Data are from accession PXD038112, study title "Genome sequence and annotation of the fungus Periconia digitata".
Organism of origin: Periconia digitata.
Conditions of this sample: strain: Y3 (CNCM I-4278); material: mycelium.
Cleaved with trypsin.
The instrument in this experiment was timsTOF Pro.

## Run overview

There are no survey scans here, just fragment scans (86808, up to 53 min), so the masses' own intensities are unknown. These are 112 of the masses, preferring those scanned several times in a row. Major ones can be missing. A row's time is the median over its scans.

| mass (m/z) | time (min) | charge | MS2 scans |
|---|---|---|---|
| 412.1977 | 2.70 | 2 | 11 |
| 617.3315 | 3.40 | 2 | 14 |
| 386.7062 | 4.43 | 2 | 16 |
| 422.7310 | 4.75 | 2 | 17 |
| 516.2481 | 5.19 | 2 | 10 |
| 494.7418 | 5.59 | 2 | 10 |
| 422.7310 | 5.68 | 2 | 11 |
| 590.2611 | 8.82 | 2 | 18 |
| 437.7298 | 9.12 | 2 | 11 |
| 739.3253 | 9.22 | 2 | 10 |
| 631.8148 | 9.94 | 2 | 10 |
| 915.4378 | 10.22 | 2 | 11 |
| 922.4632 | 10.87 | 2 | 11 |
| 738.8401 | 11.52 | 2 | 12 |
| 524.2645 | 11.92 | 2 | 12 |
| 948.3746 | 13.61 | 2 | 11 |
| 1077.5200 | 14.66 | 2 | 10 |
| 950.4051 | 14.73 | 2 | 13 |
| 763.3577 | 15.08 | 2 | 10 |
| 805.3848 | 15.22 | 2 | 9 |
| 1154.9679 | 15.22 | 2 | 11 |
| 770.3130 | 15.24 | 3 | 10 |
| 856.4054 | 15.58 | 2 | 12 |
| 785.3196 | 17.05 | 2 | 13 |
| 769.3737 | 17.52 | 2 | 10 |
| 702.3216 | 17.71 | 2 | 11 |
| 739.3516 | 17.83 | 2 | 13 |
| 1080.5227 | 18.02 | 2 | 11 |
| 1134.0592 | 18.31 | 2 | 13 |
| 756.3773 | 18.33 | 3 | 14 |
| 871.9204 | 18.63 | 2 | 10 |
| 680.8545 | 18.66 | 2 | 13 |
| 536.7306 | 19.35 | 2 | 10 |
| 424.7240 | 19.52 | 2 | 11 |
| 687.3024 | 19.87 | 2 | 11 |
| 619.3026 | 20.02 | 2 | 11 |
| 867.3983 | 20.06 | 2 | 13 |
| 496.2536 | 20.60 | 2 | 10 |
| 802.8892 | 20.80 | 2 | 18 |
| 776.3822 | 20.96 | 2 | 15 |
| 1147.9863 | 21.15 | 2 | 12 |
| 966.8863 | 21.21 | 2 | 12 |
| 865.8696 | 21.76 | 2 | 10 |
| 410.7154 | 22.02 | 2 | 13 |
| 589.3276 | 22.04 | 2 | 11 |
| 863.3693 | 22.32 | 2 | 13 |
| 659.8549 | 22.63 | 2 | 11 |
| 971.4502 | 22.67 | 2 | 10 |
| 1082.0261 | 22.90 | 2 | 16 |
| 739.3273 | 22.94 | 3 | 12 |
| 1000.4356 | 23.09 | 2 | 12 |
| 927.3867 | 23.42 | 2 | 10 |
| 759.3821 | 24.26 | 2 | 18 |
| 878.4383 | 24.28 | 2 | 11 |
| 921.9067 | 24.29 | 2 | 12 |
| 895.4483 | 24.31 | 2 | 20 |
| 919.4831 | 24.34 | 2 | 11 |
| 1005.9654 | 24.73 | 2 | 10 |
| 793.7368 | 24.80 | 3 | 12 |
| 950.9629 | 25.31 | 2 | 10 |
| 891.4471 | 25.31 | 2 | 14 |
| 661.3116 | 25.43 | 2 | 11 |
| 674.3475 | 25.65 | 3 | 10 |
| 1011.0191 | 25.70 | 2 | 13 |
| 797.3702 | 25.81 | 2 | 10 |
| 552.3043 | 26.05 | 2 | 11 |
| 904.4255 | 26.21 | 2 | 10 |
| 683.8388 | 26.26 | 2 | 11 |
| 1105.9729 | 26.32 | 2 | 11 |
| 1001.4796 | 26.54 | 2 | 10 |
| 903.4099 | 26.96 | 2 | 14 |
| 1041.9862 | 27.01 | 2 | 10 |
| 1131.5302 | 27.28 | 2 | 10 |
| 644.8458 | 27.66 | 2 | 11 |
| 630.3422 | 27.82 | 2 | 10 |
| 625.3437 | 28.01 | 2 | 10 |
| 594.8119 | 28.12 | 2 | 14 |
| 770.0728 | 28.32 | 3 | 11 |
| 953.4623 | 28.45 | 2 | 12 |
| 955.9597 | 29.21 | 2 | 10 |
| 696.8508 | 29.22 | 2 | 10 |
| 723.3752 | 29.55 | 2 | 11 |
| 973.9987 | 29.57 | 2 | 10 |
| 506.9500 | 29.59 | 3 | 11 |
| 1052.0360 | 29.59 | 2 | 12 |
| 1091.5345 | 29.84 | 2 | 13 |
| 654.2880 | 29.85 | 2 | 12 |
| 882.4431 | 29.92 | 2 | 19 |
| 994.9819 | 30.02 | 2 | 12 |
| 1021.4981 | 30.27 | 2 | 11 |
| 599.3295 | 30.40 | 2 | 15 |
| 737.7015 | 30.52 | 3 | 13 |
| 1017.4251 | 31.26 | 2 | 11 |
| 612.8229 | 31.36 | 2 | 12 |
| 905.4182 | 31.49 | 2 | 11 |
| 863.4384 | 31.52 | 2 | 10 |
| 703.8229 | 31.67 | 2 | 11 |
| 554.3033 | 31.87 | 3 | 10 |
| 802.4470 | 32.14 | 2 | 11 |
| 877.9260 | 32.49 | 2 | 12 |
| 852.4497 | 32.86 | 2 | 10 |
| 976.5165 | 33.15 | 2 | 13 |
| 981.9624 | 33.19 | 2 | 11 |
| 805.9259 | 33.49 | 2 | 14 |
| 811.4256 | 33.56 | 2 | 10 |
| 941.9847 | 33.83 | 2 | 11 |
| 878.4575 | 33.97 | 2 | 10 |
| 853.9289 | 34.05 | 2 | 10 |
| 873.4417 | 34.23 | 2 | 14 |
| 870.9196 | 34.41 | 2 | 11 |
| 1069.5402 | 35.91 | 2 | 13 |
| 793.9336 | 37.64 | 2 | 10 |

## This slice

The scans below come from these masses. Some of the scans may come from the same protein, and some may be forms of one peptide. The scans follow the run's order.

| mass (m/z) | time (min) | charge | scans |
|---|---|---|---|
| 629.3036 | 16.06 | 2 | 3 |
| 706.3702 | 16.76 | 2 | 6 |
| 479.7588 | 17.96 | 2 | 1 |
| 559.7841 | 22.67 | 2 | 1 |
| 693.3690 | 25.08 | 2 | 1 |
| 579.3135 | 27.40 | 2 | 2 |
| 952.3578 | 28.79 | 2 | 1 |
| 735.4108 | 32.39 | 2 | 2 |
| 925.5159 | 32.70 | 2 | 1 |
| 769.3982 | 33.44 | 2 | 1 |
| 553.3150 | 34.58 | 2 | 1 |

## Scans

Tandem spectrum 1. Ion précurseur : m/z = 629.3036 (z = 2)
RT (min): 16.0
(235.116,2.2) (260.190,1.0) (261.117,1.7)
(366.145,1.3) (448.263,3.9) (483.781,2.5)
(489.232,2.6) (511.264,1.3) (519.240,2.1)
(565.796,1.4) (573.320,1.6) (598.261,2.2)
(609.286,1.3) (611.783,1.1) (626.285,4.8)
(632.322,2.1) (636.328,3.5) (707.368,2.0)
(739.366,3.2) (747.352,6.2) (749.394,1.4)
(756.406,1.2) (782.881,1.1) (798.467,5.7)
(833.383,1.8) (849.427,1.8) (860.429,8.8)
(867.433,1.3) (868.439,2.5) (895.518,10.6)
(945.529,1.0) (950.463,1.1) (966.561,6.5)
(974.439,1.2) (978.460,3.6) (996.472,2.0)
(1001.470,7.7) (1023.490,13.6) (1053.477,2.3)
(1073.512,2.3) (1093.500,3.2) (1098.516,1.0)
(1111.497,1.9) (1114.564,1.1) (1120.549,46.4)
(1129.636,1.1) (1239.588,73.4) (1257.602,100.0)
Peak identities:
519.24	y_4+
632.32	y_5+ +I
747.35	y_6+ +D
860.43	y_7+ +L
1023.49	y_8+ +Y
1120.55	y_9+ +P
235.12	b_2+ +HP
511.26	b_4+ +YL
626.29	b_5+ +D
739.37	b_6+ +I
867.43	b_7+ +Q
996.47	b_8+ +E
1111.50	b_9+ +D
849.43	b_7-H2O+
978.46	b_8-H2O+
1093.50	b_9-H2O+
1257.60	precursor+
489.23	internal PYLD
Putative peptide: HPYLDIQEDK
Chance of being right: 0.99
Other possibilities: none close

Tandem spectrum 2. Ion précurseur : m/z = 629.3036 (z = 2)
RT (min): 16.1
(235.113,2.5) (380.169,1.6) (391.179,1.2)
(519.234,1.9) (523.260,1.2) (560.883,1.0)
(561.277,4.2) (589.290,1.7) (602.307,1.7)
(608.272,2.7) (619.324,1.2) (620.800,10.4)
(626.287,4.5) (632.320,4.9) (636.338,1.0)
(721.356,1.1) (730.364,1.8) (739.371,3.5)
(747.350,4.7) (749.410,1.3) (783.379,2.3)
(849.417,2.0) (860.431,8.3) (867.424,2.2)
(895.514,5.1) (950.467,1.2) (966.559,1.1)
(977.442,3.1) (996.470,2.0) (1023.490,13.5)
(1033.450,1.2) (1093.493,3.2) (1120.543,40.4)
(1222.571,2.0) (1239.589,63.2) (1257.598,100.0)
Same precursor as scan 1 and at about the same time. The peaks in common include scan 1's b_7+, b_8+, y_4+, y_5+, y_6+, y_7+, y_8+ and y_9+.
Peak identities:
391.18	y_3+ +EDK
519.23	y_4+ +Q
632.32	y_5+ +I
747.35	y_6+ +D
860.43	y_7+ +L
1023.49	y_8+ +Y
1120.54	y_9+ +P
626.29	b_5+
739.37	b_6+ +I
867.42	b_7+ +Q
996.47	b_8+ +E
380.17	b_3-H2O+
608.27	b_5-H2O+
721.36	b_6-H2O+
849.42	b_7-H2O+
1093.49	b_9-H2O+
1257.60	precursor+
Putative peptide: HPYLDIQEDK
Chance of being right: 0.99
Other possibilities: none close

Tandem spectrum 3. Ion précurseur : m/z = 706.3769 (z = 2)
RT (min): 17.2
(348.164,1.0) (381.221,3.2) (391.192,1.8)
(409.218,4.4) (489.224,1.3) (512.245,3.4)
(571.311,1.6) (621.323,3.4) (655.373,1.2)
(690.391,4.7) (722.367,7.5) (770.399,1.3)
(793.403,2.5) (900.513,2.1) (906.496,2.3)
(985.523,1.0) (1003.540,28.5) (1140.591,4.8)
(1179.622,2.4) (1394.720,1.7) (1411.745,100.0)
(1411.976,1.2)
Peak identities:
512.25	y_4+
722.37	y_6+ +PL
793.40	y_7+ +A
906.50	y_8+ +I
1003.54	y_9+ +P
1140.59	y_10+ +H
621.32	y_11++ +T
409.22	b_4+
690.39	b_7+ +PIA
900.51	b_9+ +PL
985.52	y_9-H2O+
381.22	a_4+
1411.75	precursor+
655.37	internal PIAPLY
Putative peptide: AVTHPIAPLYDSK
Chance of being right: 0.99
Other possibilities: none close

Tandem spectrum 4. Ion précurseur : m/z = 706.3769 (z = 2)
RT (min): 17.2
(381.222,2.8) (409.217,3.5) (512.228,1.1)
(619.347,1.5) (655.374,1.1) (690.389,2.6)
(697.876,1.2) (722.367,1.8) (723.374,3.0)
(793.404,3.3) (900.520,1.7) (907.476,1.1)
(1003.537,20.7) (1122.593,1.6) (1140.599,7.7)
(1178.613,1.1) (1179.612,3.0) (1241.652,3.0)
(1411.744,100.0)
Same precursor as scan 3 and at about the same time. Shared peaks include scan 3's b_4+, b_7+, b_9+, y_6+, y_7+, y_9+ and y_10+.
Peak identities:
512.23	y_4+
722.37	y_6+ +PL
793.40	y_7+ +A
1003.54	y_9+ +PI
1140.60	y_10+ +H
1241.65	y_11+ +T
409.22	b_4+
619.35	b_6+ +PI
690.39	b_7+ +A
900.52	b_9+ +PL
1178.61	b_11+ +YD
1122.59	y_10-H2O+
381.22	a_4+
1411.74	precursor+
655.37	internal PIAPLY
Putative peptide: AVTHPIAPLYDSK
Chance of being right: 0.99
Other possibilities: none close

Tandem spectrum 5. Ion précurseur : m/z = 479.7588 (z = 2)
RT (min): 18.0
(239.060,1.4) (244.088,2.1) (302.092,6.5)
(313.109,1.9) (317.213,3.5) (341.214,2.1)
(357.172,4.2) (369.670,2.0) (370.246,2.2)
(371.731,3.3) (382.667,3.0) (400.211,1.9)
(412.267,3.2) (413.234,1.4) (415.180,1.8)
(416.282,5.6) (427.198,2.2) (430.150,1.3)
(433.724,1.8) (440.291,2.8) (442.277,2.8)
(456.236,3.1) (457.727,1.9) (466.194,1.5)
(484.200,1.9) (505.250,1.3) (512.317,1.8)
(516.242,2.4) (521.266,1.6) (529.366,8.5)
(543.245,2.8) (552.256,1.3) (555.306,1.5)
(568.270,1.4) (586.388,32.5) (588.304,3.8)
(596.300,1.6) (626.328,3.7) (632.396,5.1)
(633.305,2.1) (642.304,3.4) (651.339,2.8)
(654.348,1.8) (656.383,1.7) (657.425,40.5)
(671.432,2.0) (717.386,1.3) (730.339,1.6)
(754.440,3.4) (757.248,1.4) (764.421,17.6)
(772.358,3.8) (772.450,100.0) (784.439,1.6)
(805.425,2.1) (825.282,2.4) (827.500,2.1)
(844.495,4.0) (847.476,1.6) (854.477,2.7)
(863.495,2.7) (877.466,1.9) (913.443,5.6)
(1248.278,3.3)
Peak identities:
317.21	y_3+ +VAK
416.28	y_4+ +V
529.37	y_5+ +L
586.39	y_6+ +G
657.43	y_7+ +A
772.45	y_8+ +D
302.09	b_3+ +DAD
430.15	b_5+ +AG
642.30	b_7+ +LV
754.44	y_8-H2O+
341.21	internal AGLV
357.17	internal DAGL
Putative peptide: DADAGLVVAK
Chance of being right: 0.99
Other possibilities: none close

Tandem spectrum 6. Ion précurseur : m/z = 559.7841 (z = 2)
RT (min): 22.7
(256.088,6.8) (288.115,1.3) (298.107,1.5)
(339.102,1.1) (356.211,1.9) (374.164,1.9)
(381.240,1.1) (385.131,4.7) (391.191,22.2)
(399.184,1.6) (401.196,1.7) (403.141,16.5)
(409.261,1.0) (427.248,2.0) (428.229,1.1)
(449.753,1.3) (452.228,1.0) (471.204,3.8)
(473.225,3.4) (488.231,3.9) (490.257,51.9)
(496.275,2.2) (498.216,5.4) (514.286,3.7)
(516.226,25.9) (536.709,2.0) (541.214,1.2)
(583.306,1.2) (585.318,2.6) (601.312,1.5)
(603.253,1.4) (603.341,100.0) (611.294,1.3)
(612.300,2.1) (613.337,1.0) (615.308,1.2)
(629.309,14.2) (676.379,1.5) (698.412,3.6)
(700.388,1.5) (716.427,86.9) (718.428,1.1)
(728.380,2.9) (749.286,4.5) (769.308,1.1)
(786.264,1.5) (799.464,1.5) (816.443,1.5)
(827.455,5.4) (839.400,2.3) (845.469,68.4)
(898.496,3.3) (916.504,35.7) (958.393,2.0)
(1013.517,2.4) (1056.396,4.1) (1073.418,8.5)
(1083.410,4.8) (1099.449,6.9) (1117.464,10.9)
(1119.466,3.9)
Peak identities:
391.19	y_3+ +SER
490.26	y_4+ +V
603.34	y_5+ +L
716.43	y_6+ +L
845.47	y_7+ +E
916.50	y_8+ +A
403.14	b_4+
516.23	b_5+ +L
629.31	b_6+ +L
728.38	b_7+ +V
374.16	y_3-NH3+
473.23	y_4-NH3+
698.41	y_6-H2O+
827.46	y_7-H2O+
898.50	y_8-H2O+
449.75	y_8-H2O++
256.09	b_3-H2O+
385.13	b_4-H2O+
498.22	b_5-H2O+
611.29	b_6-H2O+
488.23	a_5+
601.31	a_6+
288.12	internal SAE
Putative peptide: DSAELLVSER
Chance of being right: 0.99
Other possibilities: none close

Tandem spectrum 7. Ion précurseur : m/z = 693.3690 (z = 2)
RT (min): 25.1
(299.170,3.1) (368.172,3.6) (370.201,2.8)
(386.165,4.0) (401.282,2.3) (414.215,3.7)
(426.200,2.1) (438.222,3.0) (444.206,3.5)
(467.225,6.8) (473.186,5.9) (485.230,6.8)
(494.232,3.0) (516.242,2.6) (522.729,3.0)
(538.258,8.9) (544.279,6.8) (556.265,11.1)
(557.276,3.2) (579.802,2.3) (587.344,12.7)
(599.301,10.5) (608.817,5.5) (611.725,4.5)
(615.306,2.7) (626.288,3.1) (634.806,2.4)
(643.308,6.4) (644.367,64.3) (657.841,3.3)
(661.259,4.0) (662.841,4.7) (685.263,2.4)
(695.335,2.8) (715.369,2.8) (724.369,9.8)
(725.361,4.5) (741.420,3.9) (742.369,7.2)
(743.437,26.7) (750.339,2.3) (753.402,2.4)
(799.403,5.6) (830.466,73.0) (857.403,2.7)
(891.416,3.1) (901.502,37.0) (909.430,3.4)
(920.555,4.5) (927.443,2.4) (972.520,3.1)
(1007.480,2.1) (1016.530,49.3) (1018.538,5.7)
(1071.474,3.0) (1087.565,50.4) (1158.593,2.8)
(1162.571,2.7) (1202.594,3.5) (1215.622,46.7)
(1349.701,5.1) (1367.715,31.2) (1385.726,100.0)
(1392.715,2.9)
Peak identities:
401.28	y_3+ +LIR
587.34	y_5+ +GE
644.37	y_6+ +G
743.44	y_7+ +V
830.47	y_8+ +S
901.50	y_9+ +A
1016.53	y_10+ +D
1087.57	y_11+ +A
544.28	y_11++
1158.59	y_12+ +A
579.80	y_12++
1215.62	y_13+ +G
657.84	y_14++ +V
299.17	b_4+
370.20	b_5+ +A
485.23	b_6+ +D
556.27	b_7+ +A
643.31	b_8+ +S
742.37	b_9+ +V
799.40	b_10+ +G
599.30	y_13-H2O++
467.23	b_6-H2O+
538.26	b_7-H2O+
724.37	b_9-H2O+
615.31	a_8+
1385.73	precursor+
Putative peptide: AVGAADASVGGELIR
Chance of being right: 0.99
Other possibilities: none close

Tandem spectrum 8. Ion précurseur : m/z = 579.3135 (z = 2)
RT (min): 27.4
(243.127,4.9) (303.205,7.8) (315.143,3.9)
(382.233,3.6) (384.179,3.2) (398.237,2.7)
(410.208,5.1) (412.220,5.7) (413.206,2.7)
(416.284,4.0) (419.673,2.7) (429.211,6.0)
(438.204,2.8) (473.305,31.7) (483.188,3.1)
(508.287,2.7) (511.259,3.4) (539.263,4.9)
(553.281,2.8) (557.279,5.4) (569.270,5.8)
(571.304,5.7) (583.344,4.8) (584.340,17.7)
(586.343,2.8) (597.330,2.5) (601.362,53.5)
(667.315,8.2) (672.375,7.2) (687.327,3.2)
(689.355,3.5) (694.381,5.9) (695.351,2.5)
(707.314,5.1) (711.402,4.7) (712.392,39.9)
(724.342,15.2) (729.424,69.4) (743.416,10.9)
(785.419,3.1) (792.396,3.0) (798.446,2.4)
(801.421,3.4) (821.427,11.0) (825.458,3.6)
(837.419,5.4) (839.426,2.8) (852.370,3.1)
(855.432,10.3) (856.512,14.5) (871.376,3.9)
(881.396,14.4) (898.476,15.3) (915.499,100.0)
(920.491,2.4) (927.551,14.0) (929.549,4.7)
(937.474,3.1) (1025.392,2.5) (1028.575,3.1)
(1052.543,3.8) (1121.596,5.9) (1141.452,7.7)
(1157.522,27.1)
Peak identities:
303.21	y_3+ +VGK
416.28	y_4+ +L
473.31	y_5+ +G
601.36	y_6+ +Q
729.42	y_7+ +Q
915.50	y_8+ +W
1028.58	y_9+ +L
429.21	b_3+ +ELW
855.43	b_7+
584.34	y_6-NH3+
712.39	y_7-NH3+
898.48	y_8-NH3+
539.26	b_4-H2O+
667.32	b_5-H2O+
724.34	b_6-H2O+
837.42	b_7-H2O+
937.47	b_8-NH3+
315.14	internal WQ
398.24	internal QGLV
Putative peptide: ELWQQGLVGK
Chance of being right: 0.99
Other possibilities: none close

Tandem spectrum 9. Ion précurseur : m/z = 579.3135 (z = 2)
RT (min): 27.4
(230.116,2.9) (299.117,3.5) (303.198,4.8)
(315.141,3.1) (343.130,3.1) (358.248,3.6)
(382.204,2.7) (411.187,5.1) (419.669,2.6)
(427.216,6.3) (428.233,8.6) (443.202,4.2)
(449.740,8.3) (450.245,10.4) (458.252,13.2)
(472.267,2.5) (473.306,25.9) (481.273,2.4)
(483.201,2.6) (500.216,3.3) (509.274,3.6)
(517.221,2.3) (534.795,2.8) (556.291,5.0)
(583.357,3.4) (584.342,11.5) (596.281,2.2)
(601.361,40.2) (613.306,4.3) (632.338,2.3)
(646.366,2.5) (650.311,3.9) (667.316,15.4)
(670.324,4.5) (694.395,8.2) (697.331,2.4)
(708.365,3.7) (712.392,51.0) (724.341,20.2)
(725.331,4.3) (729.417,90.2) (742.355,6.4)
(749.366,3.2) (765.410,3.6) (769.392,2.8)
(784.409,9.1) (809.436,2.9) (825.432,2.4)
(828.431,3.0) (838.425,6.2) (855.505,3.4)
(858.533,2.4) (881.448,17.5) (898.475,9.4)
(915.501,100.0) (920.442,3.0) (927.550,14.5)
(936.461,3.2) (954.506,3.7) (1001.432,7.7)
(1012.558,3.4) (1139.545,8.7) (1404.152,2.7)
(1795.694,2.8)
The same precursor as scan 8 and at about the same time. Recurring here: that scan's y_3+, y_5+, y_6+, y_7+ and y_8+.
Peak identities:
303.20	y_3+ +VGK
473.31	y_5+ +GL
601.36	y_6+ +Q
729.42	y_7+ +Q
915.50	y_8+ +W
458.25	y_8++
742.36	b_6+
954.51	b_8+ +LV
584.34	y_6-NH3+
712.39	y_7-NH3+
898.48	y_8-NH3+
449.74	y_8-NH3++
667.32	b_5-H2O+
724.34	b_6-H2O+
725.33	b_6-NH3+
315.14	internal WQ
443.20	internal WQQ
Putative peptide: ELWQQGLVGK
Chance of being right: 0.99
Other possibilities: none close

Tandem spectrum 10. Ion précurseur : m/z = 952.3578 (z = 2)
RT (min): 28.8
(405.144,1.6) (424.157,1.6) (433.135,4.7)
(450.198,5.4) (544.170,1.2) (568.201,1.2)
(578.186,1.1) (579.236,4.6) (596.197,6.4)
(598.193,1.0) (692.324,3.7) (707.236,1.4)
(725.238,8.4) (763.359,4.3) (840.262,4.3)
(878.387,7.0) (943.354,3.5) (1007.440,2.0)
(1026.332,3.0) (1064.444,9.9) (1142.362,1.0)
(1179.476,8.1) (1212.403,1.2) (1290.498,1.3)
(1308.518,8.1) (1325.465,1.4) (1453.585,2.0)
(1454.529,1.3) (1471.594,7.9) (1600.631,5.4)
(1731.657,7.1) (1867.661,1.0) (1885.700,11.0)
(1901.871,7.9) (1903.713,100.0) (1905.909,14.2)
Peak identities:
450.20	y_4+
579.24	y_5+ +E
692.32	y_6+ +L
763.36	y_7+ +A
878.39	y_8+ +D
1007.44	y_9+ +E
1064.44	y_10+ +G
1179.48	y_11+ +D
1308.52	y_12+ +E
1471.59	y_13+ +Y
1600.63	y_14+ +E
1731.66	y_15+ +M
433.14	b_4+
596.20	b_5+ +Y
725.24	b_6+ +E
840.26	b_7+ +D
1026.33	b_9+ +GE
1212.40	b_11+ +DA
1325.47	b_12+ +L
1454.53	b_13+ +E
1290.50	y_12-H2O+
1453.59	y_13-H2O+
578.19	b_5-H2O+
707.24	b_6-H2O+
405.14	a_4+
568.20	a_5+
943.35	precursor-H2O++
1903.71	precursor+
Putative peptide: GDMEYEDGEDALEGMDK
Chance of being right: 0.99
Other possibilities: none close

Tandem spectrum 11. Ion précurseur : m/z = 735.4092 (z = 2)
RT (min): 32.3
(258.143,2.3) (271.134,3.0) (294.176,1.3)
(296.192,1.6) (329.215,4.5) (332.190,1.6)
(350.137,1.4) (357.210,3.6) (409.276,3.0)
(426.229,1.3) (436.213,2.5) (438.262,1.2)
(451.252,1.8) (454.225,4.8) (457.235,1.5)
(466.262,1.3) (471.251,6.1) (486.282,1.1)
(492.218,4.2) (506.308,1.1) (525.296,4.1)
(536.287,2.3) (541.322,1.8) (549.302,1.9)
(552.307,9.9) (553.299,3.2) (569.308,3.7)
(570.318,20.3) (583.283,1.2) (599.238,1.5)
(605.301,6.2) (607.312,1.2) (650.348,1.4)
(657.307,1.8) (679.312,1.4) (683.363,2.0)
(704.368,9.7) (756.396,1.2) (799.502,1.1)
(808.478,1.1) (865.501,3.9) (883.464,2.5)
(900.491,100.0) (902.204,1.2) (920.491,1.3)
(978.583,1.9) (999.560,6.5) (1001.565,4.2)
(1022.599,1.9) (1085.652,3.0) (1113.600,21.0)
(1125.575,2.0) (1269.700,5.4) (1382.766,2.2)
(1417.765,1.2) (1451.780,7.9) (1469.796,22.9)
Peak identities:
332.19	y_3+ +ANK
492.22	y_4+ +C(+57.02)
605.30	y_5+ +L
704.37	y_6+ +V
900.49	y_8+ +PV
999.56	y_9+ +V
1113.60	y_10+ +N
1269.70	y_12+ +GV
1382.77	y_13+ +L
258.14	b_3+ +SLG
357.21	b_4+ +V
471.25	b_5+ +N
570.32	b_6+ +V
865.50	b_9+ +PVV
978.58	b_10+ +L
883.46	y_8-NH3+
454.23	b_5-NH3+
552.31	b_6-H2O+
553.30	b_6-NH3+
650.35	b_7-NH3+
329.22	a_4+
1469.80	precursor+
296.19	internal VPV
409.28	internal PVVL
569.31	internal PVVLC(+57.02)
Putative peptide: SLGVNVPVVLC(+57.02)ANK
Chance of being right: 0.99
Other possibilities: none close

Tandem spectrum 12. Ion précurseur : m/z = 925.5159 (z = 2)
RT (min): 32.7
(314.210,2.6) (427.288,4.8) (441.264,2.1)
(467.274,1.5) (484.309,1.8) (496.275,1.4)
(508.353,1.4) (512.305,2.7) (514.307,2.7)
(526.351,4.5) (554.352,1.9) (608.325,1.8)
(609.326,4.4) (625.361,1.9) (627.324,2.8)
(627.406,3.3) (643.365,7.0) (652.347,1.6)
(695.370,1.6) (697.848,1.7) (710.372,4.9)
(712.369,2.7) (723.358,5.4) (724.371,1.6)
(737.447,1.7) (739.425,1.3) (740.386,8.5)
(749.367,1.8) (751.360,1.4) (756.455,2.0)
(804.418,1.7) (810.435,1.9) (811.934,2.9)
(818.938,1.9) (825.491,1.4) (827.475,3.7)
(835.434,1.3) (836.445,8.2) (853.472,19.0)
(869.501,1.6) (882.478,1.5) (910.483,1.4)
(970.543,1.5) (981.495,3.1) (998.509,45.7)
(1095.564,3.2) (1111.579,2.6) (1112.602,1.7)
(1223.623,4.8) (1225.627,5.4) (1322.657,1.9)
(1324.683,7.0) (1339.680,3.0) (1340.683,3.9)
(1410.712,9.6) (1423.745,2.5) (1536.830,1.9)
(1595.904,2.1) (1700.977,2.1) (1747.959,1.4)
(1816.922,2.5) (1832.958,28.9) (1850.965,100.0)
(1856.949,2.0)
Peak identities:
710.37	y_6+
1095.56	y_10+
1223.62	y_12+ +GA
1324.68	y_13+ +T
1423.75	y_14+ +V
712.37	y_14++
1536.83	y_15+ +L
314.21	b_3+ +TIV
427.29	b_4+ +L
526.35	b_5+ +V
627.41	b_6+ +T
869.50	b_9+ +GAN
970.54	b_10+ +T
508.35	b_5-H2O+
737.45	b_8-H2O+
Putative peptide: TIVLVTGANTGIGYETIK
Chance of being right: 0.90
Other possibilities: none close

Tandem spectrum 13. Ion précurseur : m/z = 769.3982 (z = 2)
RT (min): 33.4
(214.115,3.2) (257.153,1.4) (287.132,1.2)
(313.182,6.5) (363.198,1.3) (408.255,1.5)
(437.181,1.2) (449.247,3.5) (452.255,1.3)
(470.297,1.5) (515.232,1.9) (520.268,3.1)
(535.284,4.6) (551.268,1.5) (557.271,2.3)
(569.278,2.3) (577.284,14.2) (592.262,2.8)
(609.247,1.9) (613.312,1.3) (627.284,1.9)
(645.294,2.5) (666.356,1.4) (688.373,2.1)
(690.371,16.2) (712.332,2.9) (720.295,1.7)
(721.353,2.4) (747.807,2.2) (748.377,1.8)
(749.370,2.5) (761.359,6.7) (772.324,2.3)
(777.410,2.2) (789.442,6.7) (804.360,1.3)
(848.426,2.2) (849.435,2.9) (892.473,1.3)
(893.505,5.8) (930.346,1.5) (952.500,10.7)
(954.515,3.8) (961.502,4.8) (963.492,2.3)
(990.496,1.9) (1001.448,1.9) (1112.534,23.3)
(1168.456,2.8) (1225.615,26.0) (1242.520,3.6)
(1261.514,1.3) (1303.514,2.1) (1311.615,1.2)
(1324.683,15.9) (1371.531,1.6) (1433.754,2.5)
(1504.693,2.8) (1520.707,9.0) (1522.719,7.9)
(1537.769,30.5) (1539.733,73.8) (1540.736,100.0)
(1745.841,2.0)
Peak identities:
520.27	y_6+
577.28	y_7+ +G
690.37	y_8+ +L
789.44	y_9+ +V
952.50	y_10+ +Y
1112.53	y_11+ +C(+57.02)
1225.62	y_12+ +L
613.31	y_12++
1324.68	y_13+ +V
214.12	b_2+ +NV
313.18	b_3+ +V
749.37	b_6+ +LC(+57.02)Y
848.43	b_7+ +V
961.50	b_8+ +L
408.26	b_4-H2O+
569.28	b_5-NH3+
287.13	internal GASA
437.18	internal LC(+57.02)Y
Putative peptide: NVVLC(+57.02)YVLGASASGK
Chance of being right: 0.99
Other possibilities: none close

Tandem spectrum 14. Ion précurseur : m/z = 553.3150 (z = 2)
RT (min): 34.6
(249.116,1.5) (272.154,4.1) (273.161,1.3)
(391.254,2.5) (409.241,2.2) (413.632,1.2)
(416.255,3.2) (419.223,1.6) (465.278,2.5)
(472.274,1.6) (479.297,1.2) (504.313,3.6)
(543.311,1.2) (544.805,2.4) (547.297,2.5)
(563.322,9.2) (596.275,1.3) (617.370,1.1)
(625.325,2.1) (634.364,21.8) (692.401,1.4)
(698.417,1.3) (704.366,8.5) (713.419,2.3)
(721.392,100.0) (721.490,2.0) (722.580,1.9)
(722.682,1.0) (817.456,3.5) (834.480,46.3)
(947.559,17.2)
Peak identities:
416.26	y_3+ +LQR
563.32	y_4+ +F
634.36	y_5+ +A
721.39	y_6+ +S
834.48	y_7+ +L
947.56	y_8+ +L
272.15	b_3+ +SAL
472.27	b_5+ +LS
543.31	b_6+ +A
704.37	y_6-NH3+
817.46	y_7-NH3+
465.28	y_8-H2O++
544.81	precursor-NH3++
419.22	internal LSAF
Putative peptide: SALLSAFLQR
Chance of being right: 0.99
Other possibilities: none close

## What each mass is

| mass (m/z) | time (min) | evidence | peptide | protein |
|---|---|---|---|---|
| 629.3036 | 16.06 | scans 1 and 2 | HPYLDIQEDK | RWD domain-containing protein (A0A9W4U3P3) |
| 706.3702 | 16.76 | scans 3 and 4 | AVTHPIAPLYDSK | Mitochondrial Rho GTPase (A0A9W4U906) |
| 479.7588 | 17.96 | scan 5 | DADAGLVVAK | NAD(P)-binding protein (A0A9W4XMM4) |
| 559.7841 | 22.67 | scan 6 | DSAELLVSER | RWD domain-containing protein (A0A9W4U3P3) |
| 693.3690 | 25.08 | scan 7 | AVGAADASVGGELIR | NAD(P)-binding protein (A0A9W4XMM4) |
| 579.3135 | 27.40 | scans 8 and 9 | ELWQQGLVGK | RWD domain-containing protein (A0A9W4U3P3) |
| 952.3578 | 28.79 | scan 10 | GDMEYEDGEDALEGMDK | RWD domain-containing protein (A0A9W4U3P3) |
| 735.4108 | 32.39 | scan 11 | SLGVNVPVVLC(+57.02)ANK | Mitochondrial Rho GTPase (A0A9W4U906) |
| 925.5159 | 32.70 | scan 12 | TIVLVTGANTGIGYETIK | NAD(P)-binding protein (A0A9W4XMM4) |
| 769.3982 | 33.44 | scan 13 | NVVLC(+57.02)YVLGASASGK | Mitochondrial Rho GTPase (A0A9W4U906) |
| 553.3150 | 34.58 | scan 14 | SALLSAFLQR | Mitochondrial Rho GTPase (A0A9W4U906) |

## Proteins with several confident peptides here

- Scans 1, 2, 6, 8, 9 and 10: 4 peptides of RWD domain-containing protein (PDIGIT_LOCUS805, A0A9W4U3P3). These scans cover residues 78-87, 116-125 and 199-225 of its 232 residues.
- Scans 3, 4, 11, 13 and 14: 4 peptides of Mitochondrial Rho GTPase (PDIGIT_LOCUS4834, A0A9W4U906). These scans cover residues 102-115, 166-178 and 420-444 of its 626 residues.
- Scans 5, 7 and 12: 3 peptides of NAD(P)-binding protein (PDIGIT_LOCUS10267, A0A9W4XMM4). These scans cover residues 6-23, 238-252 and 260-269 of its 275 residues.